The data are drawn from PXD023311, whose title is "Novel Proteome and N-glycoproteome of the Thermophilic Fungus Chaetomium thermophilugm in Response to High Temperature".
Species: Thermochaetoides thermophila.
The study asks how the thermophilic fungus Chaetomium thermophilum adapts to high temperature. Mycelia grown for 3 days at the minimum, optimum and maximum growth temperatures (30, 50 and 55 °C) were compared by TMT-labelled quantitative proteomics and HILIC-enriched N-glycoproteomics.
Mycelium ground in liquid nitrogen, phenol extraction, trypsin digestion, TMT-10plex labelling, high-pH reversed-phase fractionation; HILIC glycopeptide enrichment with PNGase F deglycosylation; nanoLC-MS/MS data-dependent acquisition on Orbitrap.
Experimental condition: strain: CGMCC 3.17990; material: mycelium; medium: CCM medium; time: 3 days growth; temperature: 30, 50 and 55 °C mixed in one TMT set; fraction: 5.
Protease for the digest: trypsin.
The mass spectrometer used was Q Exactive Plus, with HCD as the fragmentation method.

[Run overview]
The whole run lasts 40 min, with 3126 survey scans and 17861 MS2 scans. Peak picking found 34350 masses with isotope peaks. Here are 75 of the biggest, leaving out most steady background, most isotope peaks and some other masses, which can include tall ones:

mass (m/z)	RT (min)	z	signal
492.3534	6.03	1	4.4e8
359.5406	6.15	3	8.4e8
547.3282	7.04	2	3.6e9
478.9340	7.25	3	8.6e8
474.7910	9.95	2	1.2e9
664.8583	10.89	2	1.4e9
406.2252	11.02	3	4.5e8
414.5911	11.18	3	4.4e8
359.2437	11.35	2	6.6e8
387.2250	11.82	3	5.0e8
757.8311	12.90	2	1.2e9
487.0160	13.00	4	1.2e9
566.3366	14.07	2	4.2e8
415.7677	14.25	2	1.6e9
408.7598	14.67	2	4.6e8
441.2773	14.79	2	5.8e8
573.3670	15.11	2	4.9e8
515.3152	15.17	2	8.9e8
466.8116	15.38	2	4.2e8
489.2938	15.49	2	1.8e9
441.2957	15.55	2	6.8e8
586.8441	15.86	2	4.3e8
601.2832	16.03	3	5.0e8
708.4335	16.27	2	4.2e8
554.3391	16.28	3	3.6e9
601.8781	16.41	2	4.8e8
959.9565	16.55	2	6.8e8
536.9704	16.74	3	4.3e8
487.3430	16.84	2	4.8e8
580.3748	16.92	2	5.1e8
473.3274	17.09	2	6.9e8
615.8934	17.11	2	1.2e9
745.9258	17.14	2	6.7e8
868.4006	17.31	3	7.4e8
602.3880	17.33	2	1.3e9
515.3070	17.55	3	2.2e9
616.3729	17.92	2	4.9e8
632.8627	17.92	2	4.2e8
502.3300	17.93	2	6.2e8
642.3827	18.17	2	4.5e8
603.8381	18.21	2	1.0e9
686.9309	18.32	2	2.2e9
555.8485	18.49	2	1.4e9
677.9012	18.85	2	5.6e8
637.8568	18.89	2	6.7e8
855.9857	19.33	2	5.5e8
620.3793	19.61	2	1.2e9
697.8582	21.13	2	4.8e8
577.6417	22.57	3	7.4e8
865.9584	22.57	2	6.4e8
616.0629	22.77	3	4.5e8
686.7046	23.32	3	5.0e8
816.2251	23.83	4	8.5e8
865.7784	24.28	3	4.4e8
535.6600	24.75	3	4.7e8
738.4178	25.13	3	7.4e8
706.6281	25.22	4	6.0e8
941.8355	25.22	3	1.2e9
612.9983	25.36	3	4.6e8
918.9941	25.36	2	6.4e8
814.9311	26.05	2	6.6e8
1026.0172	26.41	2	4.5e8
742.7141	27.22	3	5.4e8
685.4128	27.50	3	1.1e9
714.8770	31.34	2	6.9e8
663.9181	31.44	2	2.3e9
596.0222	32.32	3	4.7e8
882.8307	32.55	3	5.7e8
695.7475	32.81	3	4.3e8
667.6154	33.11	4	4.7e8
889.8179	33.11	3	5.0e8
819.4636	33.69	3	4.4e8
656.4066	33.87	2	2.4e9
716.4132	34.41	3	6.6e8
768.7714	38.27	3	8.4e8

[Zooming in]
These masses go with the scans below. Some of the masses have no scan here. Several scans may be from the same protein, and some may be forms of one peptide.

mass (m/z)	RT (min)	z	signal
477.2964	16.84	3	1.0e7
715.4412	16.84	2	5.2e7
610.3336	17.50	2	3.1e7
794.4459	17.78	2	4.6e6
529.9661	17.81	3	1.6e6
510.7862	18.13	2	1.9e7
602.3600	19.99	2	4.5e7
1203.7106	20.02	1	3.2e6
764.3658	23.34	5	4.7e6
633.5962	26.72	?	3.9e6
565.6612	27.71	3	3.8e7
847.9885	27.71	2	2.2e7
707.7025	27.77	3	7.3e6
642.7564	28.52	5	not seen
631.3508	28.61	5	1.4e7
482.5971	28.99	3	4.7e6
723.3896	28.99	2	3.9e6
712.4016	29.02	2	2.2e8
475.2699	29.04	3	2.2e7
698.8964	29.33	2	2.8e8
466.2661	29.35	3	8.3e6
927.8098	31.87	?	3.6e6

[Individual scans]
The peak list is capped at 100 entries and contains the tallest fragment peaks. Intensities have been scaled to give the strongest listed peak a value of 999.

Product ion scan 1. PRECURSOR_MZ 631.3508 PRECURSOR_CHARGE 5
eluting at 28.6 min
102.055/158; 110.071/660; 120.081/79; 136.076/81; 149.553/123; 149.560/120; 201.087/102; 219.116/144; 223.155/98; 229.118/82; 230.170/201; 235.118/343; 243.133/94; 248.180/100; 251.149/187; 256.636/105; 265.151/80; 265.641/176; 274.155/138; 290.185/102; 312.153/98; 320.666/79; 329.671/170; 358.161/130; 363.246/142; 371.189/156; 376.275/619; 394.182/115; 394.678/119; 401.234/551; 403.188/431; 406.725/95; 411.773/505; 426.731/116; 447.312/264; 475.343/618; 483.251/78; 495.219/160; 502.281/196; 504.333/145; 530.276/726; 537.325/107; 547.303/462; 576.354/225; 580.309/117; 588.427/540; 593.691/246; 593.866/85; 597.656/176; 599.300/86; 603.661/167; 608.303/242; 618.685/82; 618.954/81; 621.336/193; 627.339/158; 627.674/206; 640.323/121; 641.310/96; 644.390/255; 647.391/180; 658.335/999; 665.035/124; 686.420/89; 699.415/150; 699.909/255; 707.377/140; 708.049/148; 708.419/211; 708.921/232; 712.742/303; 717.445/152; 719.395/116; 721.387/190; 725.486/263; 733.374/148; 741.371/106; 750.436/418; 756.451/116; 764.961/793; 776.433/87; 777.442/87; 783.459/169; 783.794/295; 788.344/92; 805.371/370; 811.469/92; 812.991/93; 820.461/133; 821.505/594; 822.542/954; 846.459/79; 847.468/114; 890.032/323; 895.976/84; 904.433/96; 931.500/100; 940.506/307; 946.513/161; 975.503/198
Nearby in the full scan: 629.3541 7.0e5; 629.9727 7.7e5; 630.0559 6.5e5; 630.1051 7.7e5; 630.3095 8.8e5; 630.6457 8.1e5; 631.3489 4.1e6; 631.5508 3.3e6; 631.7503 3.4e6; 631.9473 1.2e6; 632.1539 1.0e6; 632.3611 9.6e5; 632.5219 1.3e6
Fragment assignments: b4 (658.335), y5 (822.542), y11(2+) (764.961), b3 (530.276), immonium H (110.071), y1 (376.275), y2 (475.343), y12(2+) (821.505), b2 (401.234), y3 (588.427), y5(2+) (411.773), y17(3+) (750.436), b5 (805.371), int HP (235.118), y13(2+) (890.032), y16(3+) (712.742), y18(3+) iso1 (783.794), y4 (725.486), y10-17(2+) (699.909), y9(2+) (644.390), y13(3+) (593.691), y10(2+) iso1 (708.921), y10(2+) (708.419), cleaved tag (230.170), b15-17(2+) (975.503), a3 (502.281), int LH (251.149), y18(3+) (783.459), int DELH (495.219), immonium E (102.055), y10-18(2+) (699.415), y4(2+) (363.246), int LDE (358.161), b4-18 (640.323), y11-17(2+) (756.451), y7(2+) (537.325), b5-64 (741.371), int LH-28 (223.155), b6 (904.433), b4-17 (641.310), int EL (243.133), y12-17(2+) (812.991), b5-17 (788.344), y8(2+) (593.866), int LD (229.118)
Suggested sequence: [+229.1629]-GNEQM[+15.9949]VLDELHLLQTLNHPHIVK[+229.1629] (confidence 99%)
From: calcium/calmodulin-dependent protein kinase (CTHT_0057770, G0SCM6, Chaetomium thermophilum)

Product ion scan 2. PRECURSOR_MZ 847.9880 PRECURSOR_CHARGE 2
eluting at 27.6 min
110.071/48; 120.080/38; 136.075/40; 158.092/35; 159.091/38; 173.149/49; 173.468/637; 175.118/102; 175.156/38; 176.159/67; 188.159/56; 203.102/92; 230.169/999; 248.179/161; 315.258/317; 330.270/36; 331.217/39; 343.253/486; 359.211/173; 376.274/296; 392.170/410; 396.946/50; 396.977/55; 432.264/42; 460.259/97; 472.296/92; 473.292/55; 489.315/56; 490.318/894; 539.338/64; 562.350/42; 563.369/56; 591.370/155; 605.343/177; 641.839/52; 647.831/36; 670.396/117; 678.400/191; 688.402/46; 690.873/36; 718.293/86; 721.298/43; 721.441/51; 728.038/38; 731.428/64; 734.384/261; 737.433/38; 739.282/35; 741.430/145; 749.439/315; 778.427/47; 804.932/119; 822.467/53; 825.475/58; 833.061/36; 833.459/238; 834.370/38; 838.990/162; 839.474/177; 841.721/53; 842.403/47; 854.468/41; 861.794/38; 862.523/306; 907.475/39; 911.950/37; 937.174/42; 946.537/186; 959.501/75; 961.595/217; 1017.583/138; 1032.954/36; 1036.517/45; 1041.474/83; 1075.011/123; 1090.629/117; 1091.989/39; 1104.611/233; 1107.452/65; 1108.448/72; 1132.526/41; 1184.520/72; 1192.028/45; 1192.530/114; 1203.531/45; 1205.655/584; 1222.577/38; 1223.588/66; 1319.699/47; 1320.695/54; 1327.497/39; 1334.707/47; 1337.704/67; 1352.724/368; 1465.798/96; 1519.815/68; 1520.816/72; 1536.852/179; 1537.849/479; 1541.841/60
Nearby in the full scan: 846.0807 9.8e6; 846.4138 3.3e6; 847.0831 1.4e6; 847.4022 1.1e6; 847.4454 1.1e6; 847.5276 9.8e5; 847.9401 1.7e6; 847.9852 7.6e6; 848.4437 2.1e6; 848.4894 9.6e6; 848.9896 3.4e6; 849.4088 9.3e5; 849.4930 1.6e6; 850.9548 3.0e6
Fragment assignments: cleaved tag (230.169), b2 (490.318), b9 (1205.655), b1 (343.253), y10 (1352.724), a1 (315.258), b5 (749.439), b6 (862.523), y1 (376.274), y4 (734.384), y5 (833.459), y8 (1104.611), b7 (961.595), b4 (678.400), y6 (946.537), precursor-17(2+) (839.474), y3 (605.343), precursor-18(2+) (838.990), b3 (591.370), y7 (1017.583), b8 (1090.629), b5-18 (731.428), a3 (563.369), y2-17 (473.292), b10 iso1 (1320.695), a5 (721.441), y10-18 (1334.707), b10 (1319.699), immonium F (120.080)
Suggested sequence: [+229.1629]-IFTSALVEDNK[+229.1629] (confidence 99%)
From: Uncharacterized protein (CTHT_0028730, G0S7T3, Chaetomium thermophilum)

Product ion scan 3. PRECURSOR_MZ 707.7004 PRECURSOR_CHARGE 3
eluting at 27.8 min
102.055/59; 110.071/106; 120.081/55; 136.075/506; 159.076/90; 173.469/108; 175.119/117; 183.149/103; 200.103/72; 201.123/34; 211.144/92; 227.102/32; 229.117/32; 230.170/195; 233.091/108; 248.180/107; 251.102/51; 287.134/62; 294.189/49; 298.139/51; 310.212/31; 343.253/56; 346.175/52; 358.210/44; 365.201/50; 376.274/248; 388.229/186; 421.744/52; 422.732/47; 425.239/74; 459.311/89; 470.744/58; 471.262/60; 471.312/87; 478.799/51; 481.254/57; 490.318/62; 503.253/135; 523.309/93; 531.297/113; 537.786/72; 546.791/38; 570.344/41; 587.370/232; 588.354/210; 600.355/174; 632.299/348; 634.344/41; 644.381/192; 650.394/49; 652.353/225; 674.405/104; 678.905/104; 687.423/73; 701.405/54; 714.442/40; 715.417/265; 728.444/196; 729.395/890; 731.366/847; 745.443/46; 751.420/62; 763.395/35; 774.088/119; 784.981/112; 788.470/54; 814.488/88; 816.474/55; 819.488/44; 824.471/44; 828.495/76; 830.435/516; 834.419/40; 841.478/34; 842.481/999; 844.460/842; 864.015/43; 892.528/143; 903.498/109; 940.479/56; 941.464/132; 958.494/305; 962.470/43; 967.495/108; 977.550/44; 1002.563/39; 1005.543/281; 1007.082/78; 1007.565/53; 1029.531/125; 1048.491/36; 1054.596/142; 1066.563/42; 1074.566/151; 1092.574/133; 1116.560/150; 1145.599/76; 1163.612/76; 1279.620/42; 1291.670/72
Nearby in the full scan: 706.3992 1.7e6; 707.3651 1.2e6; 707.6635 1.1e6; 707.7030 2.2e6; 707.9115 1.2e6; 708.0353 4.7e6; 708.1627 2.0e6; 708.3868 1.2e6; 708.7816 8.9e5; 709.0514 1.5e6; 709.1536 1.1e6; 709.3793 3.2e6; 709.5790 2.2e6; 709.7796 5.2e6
Fragment assignments: b5 (842.481), b4 (729.395), y6 (731.366), y7 (830.435), immonium Y (136.075), y5 (632.299), y8 (958.494), b6 (1005.543), cleaved tag (230.170), y3 (388.229), b3 (600.355), b7-18 (1074.566), y10 (1116.560), y4 (503.253), b7 (1092.574), y8-17 (941.464), y9 (1029.531), y1 (175.119), int YS-18 (233.091), int SA (159.076), a5 (814.488), b2 (471.312), b8-18 (1145.599), b8 (1163.612), int AQ (200.103), b9 (1291.670), int SAQ (287.134), immonium E (102.055), y8-18(2+) (470.744), b1 (343.253), y8-18 (940.479), a4 (701.405), int YS (251.102), b5-18 (824.471), a6 (977.550), y11 (1279.620), int VE-28 (201.123), int VE (229.117)
Suggested sequence: [+229.1629]-LQEELYSAQVVEDNVR (confidence 90%)
From: UBX domain-containing protein (CTHT_0055830, G0SC40, Chaetomium thermophilum)

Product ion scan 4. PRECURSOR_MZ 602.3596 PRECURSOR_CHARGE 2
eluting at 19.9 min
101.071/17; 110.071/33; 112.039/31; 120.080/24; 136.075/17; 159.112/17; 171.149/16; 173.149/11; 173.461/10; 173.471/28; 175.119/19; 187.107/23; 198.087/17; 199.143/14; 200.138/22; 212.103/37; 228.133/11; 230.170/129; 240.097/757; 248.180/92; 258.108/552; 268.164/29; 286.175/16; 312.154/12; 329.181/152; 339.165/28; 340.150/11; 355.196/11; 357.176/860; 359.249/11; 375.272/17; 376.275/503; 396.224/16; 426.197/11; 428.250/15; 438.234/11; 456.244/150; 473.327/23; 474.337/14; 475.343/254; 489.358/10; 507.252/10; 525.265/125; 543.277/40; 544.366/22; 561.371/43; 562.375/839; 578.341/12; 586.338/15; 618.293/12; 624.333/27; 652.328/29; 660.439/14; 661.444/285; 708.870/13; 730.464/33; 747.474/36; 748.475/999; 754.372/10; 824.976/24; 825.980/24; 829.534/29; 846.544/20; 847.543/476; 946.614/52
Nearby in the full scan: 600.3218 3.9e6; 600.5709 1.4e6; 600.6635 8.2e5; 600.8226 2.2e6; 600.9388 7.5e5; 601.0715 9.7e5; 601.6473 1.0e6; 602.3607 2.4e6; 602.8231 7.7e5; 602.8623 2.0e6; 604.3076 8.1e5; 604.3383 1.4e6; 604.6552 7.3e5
Fragment assignments: y5 (748.475), b3 (357.176), y3 (562.375), b2-18 (240.097), b2 (258.108), y1 (376.275), y6 (847.543), y4 (661.444), y2 (475.343), a3 (329.181), b4 (456.244), cleaved tag (230.170), b5-18 (525.265), y7 (946.614), b5 (543.277), y5-18 (730.464), y6-18 (829.534), int VVS-18 (268.164), b3-18 (339.165), b6-18 (624.333), int VS (187.107), y3-18 (544.366), int QV-28 (200.138), int VS-28 (159.112), immonium Q (101.071), int VV-28 (171.149), int VVS (286.175), a4 (428.250), int VV (199.143), b3-17 (340.150), y1-17 (359.249), b4-18 (438.234), int QV (228.133)
Suggested sequence: [+42.0106]-SQVVSVSVK[+229.1629] (confidence 99%)
From: Mitochondrial aspartate-glutamate transporter AGC1 (CTHT_0052990, G0SDU1, Chaetomium thermophilum)

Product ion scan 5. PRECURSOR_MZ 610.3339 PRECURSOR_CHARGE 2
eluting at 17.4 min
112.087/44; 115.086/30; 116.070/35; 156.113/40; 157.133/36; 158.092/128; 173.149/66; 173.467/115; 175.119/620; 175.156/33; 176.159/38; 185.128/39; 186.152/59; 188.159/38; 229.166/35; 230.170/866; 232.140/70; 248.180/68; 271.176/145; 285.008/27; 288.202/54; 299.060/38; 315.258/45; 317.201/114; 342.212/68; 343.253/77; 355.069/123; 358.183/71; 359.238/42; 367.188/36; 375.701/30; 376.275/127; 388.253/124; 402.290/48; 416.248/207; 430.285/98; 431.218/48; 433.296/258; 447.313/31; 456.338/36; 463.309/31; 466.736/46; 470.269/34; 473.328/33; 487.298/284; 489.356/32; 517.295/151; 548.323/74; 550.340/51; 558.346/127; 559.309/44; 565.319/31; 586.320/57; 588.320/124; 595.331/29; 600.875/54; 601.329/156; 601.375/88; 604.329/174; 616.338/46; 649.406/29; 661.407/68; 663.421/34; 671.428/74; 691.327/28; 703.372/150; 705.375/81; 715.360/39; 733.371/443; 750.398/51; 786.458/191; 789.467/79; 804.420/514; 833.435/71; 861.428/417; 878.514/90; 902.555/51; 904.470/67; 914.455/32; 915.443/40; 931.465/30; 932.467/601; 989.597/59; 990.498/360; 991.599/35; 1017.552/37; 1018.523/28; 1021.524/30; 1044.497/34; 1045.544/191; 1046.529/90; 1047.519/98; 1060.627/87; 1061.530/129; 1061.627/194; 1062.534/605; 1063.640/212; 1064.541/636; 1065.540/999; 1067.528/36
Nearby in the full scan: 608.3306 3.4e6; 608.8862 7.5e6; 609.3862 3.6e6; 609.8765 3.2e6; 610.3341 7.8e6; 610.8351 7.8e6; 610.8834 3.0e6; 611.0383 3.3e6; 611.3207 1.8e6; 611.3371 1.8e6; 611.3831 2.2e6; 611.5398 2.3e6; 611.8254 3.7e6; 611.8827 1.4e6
Fragment assignments: cleaved tag (230.170), y1 (175.119), b6 (932.467), y7 (804.420), b4 (733.371), b5 (861.428), y4 (487.298), b1 (416.248), b7 (1045.544), b3 (604.329), precursor-18(2+) (601.329), b2 (517.295), y6 (703.372), y2-17 (271.176), y1-17 (158.092), a1 (388.253), a4 (705.375), a5 (833.435), y3-17 (342.212), a6 (904.470), b3-18 (586.320), y2 (288.202), y5 (616.338), immonium R-17 (112.087), y3 (359.238), b6-17 (915.443), b4-18 (715.360), a7 (1017.552), y4-17 (470.269), b6-18 (914.455)
Suggested sequence: [+229.1629]-WTSEQALR (confidence 99%)
From: calcium/calmodulin-dependent protein kinase (CTHT_0057770, G0SCM6, Chaetomium thermophilum)

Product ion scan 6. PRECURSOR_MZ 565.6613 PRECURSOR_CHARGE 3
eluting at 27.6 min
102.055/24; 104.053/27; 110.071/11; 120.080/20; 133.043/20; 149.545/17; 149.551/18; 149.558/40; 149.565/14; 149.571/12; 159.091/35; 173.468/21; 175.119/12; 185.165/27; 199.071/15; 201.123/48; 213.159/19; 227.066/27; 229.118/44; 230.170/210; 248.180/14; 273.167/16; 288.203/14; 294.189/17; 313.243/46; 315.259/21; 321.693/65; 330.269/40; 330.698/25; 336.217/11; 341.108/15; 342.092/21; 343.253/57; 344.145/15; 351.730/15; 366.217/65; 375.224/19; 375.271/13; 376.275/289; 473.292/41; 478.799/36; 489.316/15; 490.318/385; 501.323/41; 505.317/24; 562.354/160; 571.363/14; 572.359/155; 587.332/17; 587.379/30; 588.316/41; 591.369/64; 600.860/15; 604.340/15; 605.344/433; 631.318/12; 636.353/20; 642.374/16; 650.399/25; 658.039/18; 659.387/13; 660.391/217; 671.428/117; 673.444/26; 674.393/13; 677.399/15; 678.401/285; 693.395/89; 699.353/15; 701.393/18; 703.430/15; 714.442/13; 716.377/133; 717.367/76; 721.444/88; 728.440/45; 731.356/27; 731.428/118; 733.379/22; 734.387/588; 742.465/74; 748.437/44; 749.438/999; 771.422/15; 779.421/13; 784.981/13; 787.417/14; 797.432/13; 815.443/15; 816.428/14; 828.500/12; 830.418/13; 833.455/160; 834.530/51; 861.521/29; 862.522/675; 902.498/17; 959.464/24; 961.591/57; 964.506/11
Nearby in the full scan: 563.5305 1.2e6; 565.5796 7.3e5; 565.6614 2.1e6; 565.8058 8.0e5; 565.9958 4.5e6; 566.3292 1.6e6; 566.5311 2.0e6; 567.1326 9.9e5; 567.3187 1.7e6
Same neutral mass as scan 2, in a different charge state and at about the same time. The peaks in common include that scan's b4, b5, b6, b7, y1, y3, y4 and y5.
Fragment assignments: b5 (749.438), b6 (862.522), y4 (734.387), y3 (605.344), b2 (490.318), y1 (376.275), b4 (678.401), b4-18 (660.391), cleaved tag (230.170), y5 (833.455), y4-18 (716.377), b5-18 (731.428), a5 (721.444), y4-17 (717.367), b3 (591.369), b1 (343.253), b7 (961.591), a6 (834.530), int VE-28 (201.123), int VE (229.118), y3-17 (588.316), y2-17 (473.292), int LV-28 (185.165), immonium E (102.055), a1 (315.259), immonium F (120.080), int LV (213.159), y3-18 (587.332), y5-18 (815.443), int VED (344.145), y5-17 (816.428)
Suggested sequence: [+229.1629]-IFTSALVEDNK[+229.1629] (confidence 99%)
From: Uncharacterized protein (CTHT_0028730, G0S7T3, Chaetomium thermophilum)

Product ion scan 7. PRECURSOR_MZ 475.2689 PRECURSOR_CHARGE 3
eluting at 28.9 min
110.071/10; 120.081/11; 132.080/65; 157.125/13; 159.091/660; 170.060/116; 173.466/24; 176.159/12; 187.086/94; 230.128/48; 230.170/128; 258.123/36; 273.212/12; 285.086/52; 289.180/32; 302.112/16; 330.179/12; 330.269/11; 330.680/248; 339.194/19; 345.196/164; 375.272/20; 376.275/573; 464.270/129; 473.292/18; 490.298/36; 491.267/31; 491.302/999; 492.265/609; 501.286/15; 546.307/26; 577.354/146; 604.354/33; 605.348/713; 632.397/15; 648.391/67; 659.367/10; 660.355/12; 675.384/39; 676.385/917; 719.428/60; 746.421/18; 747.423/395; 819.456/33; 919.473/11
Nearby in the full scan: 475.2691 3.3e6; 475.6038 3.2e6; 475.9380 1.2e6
Fragment assignments: y2 (491.302), b4 (676.385), b3 (605.348), immonium W (159.091), b2 (492.265), y1 (376.275), b5 (747.423), y3-17(2+) (330.680), b1 (345.196), a3 (577.354), a2 (464.270), cleaved tag (230.170), a4 (648.391), a5 (719.428), int AW-28 (230.128), int AW (258.123), y5 (819.456), y3(2+) (339.194), y2-18 (473.292), int WD (302.112), y3-17 (660.355), immonium F (120.081), y3-18 (659.367)
Suggested sequence: [+229.1629]-DFIAAWDK[+229.1629] (confidence 99%)
From: Catalase-peroxidase (katG, G0SFS6, Chaetomium thermophilum)

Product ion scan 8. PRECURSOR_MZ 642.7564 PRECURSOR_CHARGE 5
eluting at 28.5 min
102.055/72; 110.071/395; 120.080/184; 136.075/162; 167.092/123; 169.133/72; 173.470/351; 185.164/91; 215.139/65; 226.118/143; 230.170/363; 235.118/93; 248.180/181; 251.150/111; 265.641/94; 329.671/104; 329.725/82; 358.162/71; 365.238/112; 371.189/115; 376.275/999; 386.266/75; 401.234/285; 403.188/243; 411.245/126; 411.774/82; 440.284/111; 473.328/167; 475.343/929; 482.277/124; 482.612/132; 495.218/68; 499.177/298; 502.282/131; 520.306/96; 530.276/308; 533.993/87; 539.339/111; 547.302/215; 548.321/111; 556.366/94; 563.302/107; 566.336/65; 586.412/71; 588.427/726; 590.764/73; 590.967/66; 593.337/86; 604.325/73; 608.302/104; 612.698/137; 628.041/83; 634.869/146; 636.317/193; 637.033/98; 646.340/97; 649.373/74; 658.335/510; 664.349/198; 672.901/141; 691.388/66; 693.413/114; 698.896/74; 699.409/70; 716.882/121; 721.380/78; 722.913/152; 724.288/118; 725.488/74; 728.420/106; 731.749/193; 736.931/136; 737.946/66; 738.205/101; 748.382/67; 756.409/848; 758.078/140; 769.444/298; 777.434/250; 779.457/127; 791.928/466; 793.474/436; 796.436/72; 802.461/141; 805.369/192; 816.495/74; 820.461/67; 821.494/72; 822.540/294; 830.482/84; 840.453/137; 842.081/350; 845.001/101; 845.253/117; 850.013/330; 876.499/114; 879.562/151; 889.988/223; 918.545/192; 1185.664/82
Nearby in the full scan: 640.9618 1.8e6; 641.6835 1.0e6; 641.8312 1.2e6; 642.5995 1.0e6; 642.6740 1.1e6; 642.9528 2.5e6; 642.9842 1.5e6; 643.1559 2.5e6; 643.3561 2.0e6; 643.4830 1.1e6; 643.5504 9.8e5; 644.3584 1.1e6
Against scan 1, the neutral mass is about 57.03 Da heavier. The peaks in common include that scan's b4, b5, y1, y2, y3, y4, y5 and y5(2+). Moved by the same mass, divided by the ion's charge: scan 1's y9(2+) to 672.901, y10(2+) to 736.931, y11(2+) to 793.474, y12(2+) to 850.013, y13(2+) to 918.545.
Fragment assignments: y1 (376.275), y2 (475.343), y3 (588.427), b4 (658.335), y11(2+) (793.474), immonium H (110.071), cleaved tag (230.170), y12(2+) (850.013), b3 (530.276), y17(3+) (769.444), y5 (822.540), b2 (401.234), y16(3+) (731.749), y13(2+) (918.545), b5 (805.369), y18(3+) (802.461), y9(2+) (672.901), y13(3+) (612.698), y10(2+) (736.931), a3 (502.282), y15(3+) (693.413), int LH (251.150), y10-17(2+) (728.420), int PH (235.118), y5(2+) (411.774), y4 (725.488), immonium E (102.055), int LDE (358.162), int DELH (495.218), int TL (215.139)
Suggested sequence: [+229.1629]-GNEQM[+15.9949]VLDELHLLQTLNH[+57.0215]PHIVK[+229.1629] (confidence 65%); else [+229.1629]-GNEQM[+15.9949]VLDELHLLQTLNHPH[+57.0215]IVK[+229.1629] (confidence 5%)
Positional isomers that this scan does not fully resolve.
From: calcium/calmodulin-dependent protein kinase (CTHT_0057770, G0SCM6, Chaetomium thermophilum), if the peptide is right

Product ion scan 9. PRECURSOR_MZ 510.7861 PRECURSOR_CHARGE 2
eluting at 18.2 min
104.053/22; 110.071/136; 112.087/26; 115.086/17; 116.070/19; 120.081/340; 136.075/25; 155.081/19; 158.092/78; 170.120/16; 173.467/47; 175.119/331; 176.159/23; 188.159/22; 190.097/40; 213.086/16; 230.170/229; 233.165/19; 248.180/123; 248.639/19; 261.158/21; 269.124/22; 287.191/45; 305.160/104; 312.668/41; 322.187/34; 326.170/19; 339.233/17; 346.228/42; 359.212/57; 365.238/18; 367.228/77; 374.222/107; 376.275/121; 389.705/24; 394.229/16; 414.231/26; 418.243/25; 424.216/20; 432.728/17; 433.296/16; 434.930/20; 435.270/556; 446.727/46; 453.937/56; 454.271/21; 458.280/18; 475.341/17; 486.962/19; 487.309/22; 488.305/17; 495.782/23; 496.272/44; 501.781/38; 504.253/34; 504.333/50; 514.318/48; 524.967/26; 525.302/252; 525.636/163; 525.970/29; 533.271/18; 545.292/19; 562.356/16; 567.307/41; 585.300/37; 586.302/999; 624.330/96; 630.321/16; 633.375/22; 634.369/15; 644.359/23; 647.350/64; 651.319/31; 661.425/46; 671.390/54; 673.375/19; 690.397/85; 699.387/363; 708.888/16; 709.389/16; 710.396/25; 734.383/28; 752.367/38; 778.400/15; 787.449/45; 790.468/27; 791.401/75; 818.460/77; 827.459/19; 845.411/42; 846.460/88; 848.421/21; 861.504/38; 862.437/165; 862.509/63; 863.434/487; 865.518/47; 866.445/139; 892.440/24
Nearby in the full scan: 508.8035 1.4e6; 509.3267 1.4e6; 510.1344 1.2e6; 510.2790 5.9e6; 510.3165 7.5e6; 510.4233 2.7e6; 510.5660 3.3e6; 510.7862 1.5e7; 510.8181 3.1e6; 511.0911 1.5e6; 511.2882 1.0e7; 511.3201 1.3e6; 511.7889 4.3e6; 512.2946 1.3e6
Fragment assignments: b4 (586.302), y3 (435.270), b5 (699.387), immonium F (120.081), y1 (175.119), cleaved tag (230.170), b2 (374.222), y2-17 (305.160), b6 (846.460), y1-17 (158.092), a6 (818.460), y5 (647.350), a5 (671.390), b1 (287.191), a2 (346.228), precursor-18(2+) (501.781), y2 (322.187), y6 (734.383), immonium R-17 (112.087), y3-17 (418.243), int LF (261.158), int PDL (326.170), int LF-28 (233.165), y4-17 (533.271), y5-17 (630.321), int PD (213.086)
Suggested sequence: [+229.1629]-GSPDLFR (confidence 95%)
From: Uncharacterized protein (CTHT_0028730, G0S7T3, Chaetomium thermophilum)

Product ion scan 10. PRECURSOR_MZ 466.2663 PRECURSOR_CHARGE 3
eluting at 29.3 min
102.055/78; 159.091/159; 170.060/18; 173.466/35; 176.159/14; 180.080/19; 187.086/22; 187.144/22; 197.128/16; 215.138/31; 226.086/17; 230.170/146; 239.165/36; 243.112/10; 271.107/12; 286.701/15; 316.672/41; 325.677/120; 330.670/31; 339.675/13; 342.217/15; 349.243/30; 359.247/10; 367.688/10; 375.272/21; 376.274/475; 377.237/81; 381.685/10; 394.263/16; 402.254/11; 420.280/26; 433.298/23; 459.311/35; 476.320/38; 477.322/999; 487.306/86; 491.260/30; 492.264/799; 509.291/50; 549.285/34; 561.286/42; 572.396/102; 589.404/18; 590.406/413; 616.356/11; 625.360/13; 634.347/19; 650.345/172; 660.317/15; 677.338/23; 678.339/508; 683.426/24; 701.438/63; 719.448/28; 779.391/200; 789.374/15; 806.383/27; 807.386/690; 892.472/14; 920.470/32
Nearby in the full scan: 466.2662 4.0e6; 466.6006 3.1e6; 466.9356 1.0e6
Fragment assignments: y2 (477.322), b2 (492.264), b4 (807.386), b3 (678.339), y1 (376.274), y3 (590.406), a4 (779.391), a3 (650.345), immonium W (159.091), cleaved tag (230.170), y3-18 (572.396), b1 (377.237), immonium E (102.055), y4-18 (701.438), y2(2+) (239.165), y2-18 (459.311), b5 (920.470), int LT (215.138), a1 (349.243), y4 (719.448), int LT-28 (187.144), int LT-18 (197.128), y3-18(2+) (286.701), b4-18 (789.374), a5 (892.472), y1-17 (359.247)
Suggested sequence: [+229.1629]-FDWELTK[+229.1629] (confidence 99%)
From: Catalase-peroxidase (katG, G0SFS6, Chaetomium thermophilum)

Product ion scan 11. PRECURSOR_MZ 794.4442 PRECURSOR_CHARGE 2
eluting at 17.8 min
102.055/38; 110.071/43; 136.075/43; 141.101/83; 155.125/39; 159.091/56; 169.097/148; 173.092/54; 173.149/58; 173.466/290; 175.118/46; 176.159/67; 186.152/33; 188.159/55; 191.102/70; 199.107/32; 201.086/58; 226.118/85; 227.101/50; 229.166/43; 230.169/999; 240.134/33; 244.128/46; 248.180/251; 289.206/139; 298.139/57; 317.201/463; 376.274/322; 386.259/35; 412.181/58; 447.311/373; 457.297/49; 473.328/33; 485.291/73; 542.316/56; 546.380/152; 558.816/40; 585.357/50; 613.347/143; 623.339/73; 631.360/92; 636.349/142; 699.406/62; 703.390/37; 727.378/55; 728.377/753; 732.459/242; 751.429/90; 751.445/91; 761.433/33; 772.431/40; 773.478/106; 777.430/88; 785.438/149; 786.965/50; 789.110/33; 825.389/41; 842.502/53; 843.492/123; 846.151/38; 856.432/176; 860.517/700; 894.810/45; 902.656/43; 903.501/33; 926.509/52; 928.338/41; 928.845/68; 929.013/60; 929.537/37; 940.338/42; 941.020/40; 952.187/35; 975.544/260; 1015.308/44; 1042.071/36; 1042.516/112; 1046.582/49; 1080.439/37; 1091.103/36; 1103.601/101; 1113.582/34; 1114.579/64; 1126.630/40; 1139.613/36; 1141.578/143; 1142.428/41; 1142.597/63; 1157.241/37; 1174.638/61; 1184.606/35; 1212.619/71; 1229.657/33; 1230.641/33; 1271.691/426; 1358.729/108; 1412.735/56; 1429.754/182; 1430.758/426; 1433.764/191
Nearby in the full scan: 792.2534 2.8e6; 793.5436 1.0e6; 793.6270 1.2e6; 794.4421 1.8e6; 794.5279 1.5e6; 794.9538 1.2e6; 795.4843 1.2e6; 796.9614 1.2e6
Fragment assignments: cleaved tag (230.169), b6 (728.377), y5 (860.517), b1 (317.201), y10 (1271.691), y2 (447.311), y1 (376.274), y6 (975.544), y4 (732.459), b7 (856.432), y3 (546.380), precursor-18(2+) (785.438), int PA (169.097), b5 (613.347), b9 (1141.578), y10(2+) (636.349), a1 (289.206), y5-17 (843.492), b8 (1042.516), y8 (1103.601), int PAG (226.118), int PA-28 (141.101), b3 (485.291), b10 (1212.619), y9 (1174.638), int PAGAN[+0.9840] (412.181), b4 (542.316), immonium W (159.091), a5 (585.357), a3 (457.297), y7 (1046.582), a2 (386.259), a9 (1113.582)
Suggested sequence: [+229.1629]-SPAGAN[+0.9840]QWVAK[+229.1629] (confidence 99%)
From: Catalase-peroxidase (katG, G0SFS6, Chaetomium thermophilum)

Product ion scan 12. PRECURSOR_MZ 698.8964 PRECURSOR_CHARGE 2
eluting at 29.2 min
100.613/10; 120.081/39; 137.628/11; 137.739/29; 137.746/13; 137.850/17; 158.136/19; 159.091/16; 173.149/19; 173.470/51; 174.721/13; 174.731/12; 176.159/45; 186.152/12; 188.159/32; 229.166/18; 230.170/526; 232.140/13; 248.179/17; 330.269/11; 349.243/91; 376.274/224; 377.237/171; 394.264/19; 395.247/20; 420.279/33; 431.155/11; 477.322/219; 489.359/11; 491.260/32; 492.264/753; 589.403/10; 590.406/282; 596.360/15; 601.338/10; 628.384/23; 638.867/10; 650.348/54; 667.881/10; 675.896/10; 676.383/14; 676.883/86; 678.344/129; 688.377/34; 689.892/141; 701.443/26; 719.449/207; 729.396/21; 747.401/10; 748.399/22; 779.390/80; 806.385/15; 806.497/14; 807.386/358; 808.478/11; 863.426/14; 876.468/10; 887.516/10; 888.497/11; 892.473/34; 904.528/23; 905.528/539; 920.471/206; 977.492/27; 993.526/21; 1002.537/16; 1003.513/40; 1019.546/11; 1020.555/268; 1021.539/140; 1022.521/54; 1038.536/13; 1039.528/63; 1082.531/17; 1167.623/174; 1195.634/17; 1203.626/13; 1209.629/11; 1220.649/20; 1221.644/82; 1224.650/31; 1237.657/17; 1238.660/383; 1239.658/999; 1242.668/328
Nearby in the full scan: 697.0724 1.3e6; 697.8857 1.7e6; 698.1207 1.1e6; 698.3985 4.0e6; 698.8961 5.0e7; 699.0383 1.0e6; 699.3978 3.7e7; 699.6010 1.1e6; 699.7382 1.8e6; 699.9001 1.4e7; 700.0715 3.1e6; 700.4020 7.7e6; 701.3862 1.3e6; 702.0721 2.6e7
The same neutral mass as scan 10, at another charge and at about the same time. Shared peaks include scan 10's b2, b3, b4, b5, y1, y2, y3 and y4.
Fragment assignments: b2 (492.264), y5 (905.528), cleaved tag (230.170), b4 (807.386), y3 (590.406), y6 (1020.555), y1 (376.274), y2 (477.322), y4 (719.449), b5 (920.471), b1 (377.237), precursor-18(2+) (689.892), b3 (678.344), a1 (349.243), a4 (779.390), a3 (650.348), b6-18 (1003.513), immonium F (120.081), a5 (892.473), y4-18 (701.443), immonium W (159.091), y6-18 (1002.537), y5-17 (888.497), int DWE (431.155), y5-18 (887.516)
Suggested sequence: [+229.1629]-FDWELTK[+229.1629] (confidence 99%)
From: Catalase-peroxidase (katG, G0SFS6, Chaetomium thermophilum)

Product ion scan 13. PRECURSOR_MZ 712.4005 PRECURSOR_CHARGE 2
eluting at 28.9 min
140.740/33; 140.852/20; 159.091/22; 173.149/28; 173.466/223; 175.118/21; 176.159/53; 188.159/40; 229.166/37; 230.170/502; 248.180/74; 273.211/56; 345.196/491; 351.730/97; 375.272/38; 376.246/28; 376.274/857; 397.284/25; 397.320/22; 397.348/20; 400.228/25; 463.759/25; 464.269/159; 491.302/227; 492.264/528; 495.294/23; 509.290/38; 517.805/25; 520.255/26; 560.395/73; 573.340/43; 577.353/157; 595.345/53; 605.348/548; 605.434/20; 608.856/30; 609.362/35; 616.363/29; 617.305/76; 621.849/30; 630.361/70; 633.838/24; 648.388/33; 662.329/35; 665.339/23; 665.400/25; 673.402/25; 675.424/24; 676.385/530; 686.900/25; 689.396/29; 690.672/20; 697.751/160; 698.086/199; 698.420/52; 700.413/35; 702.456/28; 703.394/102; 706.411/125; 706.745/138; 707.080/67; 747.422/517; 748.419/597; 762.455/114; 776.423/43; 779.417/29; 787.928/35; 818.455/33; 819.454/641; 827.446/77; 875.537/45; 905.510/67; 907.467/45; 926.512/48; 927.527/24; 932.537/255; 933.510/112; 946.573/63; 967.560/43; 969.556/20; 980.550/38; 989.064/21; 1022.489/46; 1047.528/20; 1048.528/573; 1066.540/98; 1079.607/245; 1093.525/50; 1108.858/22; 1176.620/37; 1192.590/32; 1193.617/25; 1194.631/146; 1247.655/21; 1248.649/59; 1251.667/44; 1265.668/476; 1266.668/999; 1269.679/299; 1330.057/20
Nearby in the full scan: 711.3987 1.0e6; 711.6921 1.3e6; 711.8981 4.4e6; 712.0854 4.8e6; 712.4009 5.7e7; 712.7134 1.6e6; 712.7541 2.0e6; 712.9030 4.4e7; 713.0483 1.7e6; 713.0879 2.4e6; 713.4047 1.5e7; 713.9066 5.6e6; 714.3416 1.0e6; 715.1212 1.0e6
The same neutral mass as scan 7, at another charge and at about the same time. Shared peaks include that scan's b1, b2, b3, b4, b5, y1, y2 and y5.
Fragment assignments: y1 (376.274), y5 (819.454), y4 (748.419), b7 (1048.528), b3 (605.348), b4 (676.385), b2 (492.264), b5 (747.422), cleaved tag (230.170), b1 (345.196), y6 (932.537), y7 (1079.607), y2 (491.302), a2 (464.269), a3 (577.353), precursor-18(2+) (703.394), a4 (648.388), immonium W (159.091)
Suggested sequence: [+229.1629]-DFIAAWDK[+229.1629] (confidence 99%)
From: Catalase-peroxidase (katG, G0SFS6, Chaetomium thermophilum)

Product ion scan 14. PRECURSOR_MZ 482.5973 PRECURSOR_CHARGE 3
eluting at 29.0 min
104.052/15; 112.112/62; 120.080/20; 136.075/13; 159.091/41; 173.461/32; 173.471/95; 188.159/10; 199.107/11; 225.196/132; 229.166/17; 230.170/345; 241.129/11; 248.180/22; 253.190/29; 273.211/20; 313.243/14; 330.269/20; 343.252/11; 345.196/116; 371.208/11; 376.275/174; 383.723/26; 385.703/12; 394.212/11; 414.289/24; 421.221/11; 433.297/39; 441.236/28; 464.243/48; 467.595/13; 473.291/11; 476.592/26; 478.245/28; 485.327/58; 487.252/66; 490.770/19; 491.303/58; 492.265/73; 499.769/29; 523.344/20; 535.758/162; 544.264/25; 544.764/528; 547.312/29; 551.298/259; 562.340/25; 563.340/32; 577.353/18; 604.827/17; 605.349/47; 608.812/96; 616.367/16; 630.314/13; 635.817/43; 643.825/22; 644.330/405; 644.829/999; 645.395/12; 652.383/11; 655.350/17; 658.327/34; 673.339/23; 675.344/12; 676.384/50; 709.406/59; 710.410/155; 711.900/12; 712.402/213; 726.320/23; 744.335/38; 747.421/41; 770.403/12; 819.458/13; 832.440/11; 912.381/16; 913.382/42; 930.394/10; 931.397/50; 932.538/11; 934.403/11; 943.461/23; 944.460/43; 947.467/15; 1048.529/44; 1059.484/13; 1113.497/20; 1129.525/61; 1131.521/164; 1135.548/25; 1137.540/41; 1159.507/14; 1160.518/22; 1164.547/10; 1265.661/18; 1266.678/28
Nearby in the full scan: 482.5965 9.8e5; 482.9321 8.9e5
Against scan 13, the neutral mass is about 21.98 Da heavier. Recurring here: scan 13's b1, b2, b3, b4, b5 and y1. Moved by the same mass: that scan's y4 to 770.403.
Fragment assignments: cleaved tag (230.170), y7(2+) (551.298), y1 (376.275), b1 (345.196), b2 (492.265), b4 (676.384), b3 (605.349), b5 (747.421), immonium W (159.091), precursor-18(3+) (476.592), immonium F (120.080), a3 (577.353), y4 (770.403), y4(2+) (385.703), y5(2+) (421.221)
Suggested sequence: [+229.1629]-DFIAAWDK[+229.1629] plus a sodium ion in place of a proton (+21.982 Da), site not determined (confidence 90%)
From: Catalase-peroxidase (katG, G0SFS6, Chaetomium thermophilum)

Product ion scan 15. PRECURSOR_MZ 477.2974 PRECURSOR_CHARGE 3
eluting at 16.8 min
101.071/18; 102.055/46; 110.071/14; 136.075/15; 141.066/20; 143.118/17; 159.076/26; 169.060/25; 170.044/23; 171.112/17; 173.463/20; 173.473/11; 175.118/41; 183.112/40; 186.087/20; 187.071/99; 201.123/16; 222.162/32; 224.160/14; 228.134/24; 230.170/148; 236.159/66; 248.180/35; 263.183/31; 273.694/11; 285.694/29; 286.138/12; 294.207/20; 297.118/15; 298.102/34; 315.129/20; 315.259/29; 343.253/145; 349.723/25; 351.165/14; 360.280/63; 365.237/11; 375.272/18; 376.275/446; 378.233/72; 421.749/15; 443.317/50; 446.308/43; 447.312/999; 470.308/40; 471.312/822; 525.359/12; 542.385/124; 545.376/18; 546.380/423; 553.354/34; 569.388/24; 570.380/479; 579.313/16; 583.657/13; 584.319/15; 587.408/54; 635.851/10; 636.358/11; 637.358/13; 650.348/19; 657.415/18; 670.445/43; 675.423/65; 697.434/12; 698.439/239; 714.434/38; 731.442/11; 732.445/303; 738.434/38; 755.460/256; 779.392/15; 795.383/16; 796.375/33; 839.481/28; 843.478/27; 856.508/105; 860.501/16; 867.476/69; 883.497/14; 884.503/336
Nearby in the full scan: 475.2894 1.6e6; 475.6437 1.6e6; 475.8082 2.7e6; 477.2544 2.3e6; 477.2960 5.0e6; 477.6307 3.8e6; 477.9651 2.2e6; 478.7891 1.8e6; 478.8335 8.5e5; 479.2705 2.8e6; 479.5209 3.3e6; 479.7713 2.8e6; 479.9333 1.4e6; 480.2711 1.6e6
Fragment assignments: y2 (447.312), b2 (471.312), b3 (570.380), y1 (376.275), y3 (546.380), b6 (884.503), y5 (732.445), b5 (755.460), b4 (698.439), cleaved tag (230.170), b1 (343.253), a3 (542.385), a6 (856.508), int GE (187.071), b6-17 (867.476), y4 (675.423), a2 (443.317), immonium E (102.055), a4 (670.445), b5-17 (738.434), y5-18 (714.434), b3-17 (553.354), a1 (315.259), y6-17 (843.478), int GE-28 (159.076), int GE-18 (169.060), int QV (228.134), int QGE (315.129), int QG (186.087), y4-18 (657.415), immonium Q (101.071), int VA-28 (143.118), int VA (171.112), y6 (860.501), int QGE-18 (297.118), y6-18(2+) (421.749), y2(2+) (224.160), int GEV (286.138), y3(2+) (273.694)
Suggested sequence: [+229.1629]-LQVQGEVAK[+229.1629] (confidence 99%)
From: Mitochondrial aspartate-glutamate transporter AGC1 (CTHT_0052990, G0SDU1, Chaetomium thermophilum)

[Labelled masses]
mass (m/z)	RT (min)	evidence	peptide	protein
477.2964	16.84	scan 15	[+229.1629]-LQVQGEVAK[+229.1629]	Mitochondrial aspartate-glutamate transporter AGC1 (G0SDU1)
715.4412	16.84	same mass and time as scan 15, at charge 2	[+229.1629]-LQVQGEVAK[+229.1629]	Mitochondrial aspartate-glutamate transporter AGC1 (G0SDU1)
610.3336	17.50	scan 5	[+229.1629]-WTSEQALR	calcium/calmodulin-dependent protein kinase (G0SCM6)
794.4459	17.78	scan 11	[+229.1629]-SPAGAN[+0.9840]QWVAK[+229.1629]	katG
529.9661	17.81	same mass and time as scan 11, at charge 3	[+229.1629]-SPAGAN[+0.9840]QWVAK[+229.1629]	katG
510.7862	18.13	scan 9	[+229.1629]-GSPDLFR	Uncharacterized protein (G0S7T3)
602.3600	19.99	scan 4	[+42.0106]-SQVVSVSVK[+229.1629]	Mitochondrial aspartate-glutamate transporter AGC1 (G0SDU1)
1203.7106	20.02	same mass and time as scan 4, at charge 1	[+42.0106]-SQVVSVSVK[+229.1629]	Mitochondrial aspartate-glutamate transporter AGC1 (G0SDU1)
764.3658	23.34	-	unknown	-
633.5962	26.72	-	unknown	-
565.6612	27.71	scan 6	[+229.1629]-IFTSALVEDNK[+229.1629]	Uncharacterized protein (G0S7T3)
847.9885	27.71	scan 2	[+229.1629]-IFTSALVEDNK[+229.1629]	Uncharacterized protein (G0S7T3)
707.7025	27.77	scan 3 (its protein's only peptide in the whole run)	[+229.1629]-LQEELYSAQVVEDNVR	UBX domain-containing protein (G0SC40) (rests on one peptide)
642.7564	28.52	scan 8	[+229.1629]-GNEQM[+15.9949]VLDELHLLQTLNH[+57.0215]PHIVK[+229.1629] (uncertain)	calcium/calmodulin-dependent protein kinase (G0SCM6), if the peptide is right
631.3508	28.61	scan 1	[+229.1629]-GNEQM[+15.9949]VLDELHLLQTLNHPHIVK[+229.1629]	calcium/calmodulin-dependent protein kinase (G0SCM6)
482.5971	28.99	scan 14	[+229.1629]-DFIAAWDK[+229.1629] and a sodium ion in place of a proton (+21.982 Da), position not fixed by the fragments	katG
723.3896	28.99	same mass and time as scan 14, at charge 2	[+229.1629]-DFIAAWDK[+229.1629] with a sodium ion in place of a proton (+21.982 Da); the site is not settled	katG
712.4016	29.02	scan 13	[+229.1629]-DFIAAWDK[+229.1629]	katG
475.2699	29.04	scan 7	[+229.1629]-DFIAAWDK[+229.1629]	katG
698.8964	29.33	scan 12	[+229.1629]-FDWELTK[+229.1629]	katG
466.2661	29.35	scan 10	[+229.1629]-FDWELTK[+229.1629]	katG
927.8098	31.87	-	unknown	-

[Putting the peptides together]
- Scans 1 and 5: 2 peptides of calcium/calmodulin-dependent protein kinase (CTHT_0057770, G0SCM6, Chaetomium thermophilum). These scans cover residues 59-81 and 267-274 of its 413 residues. Scan 8 may belong here too.
- Scans 2, 6 and 9: 2 peptides of Uncharacterized protein (CTHT_0028730, G0S7T3, Chaetomium thermophilum). These scans cover residues 205-215 and 251-257 of its 329 residues.
- Scans 4 and 15: 2 peptides of Mitochondrial aspartate-glutamate transporter AGC1 (CTHT_0052990, G0SDU1, Chaetomium thermophilum). These scans cover residues 2-10 and 470-478 of its 698 residues.
- Scans 7, 10, 11, 12, 13 and 14: 3 peptides of Catalase-peroxidase (katG, G0SFS6, Chaetomium thermophilum). These scans cover residues 328-345 and 704-711 of its 723 residues.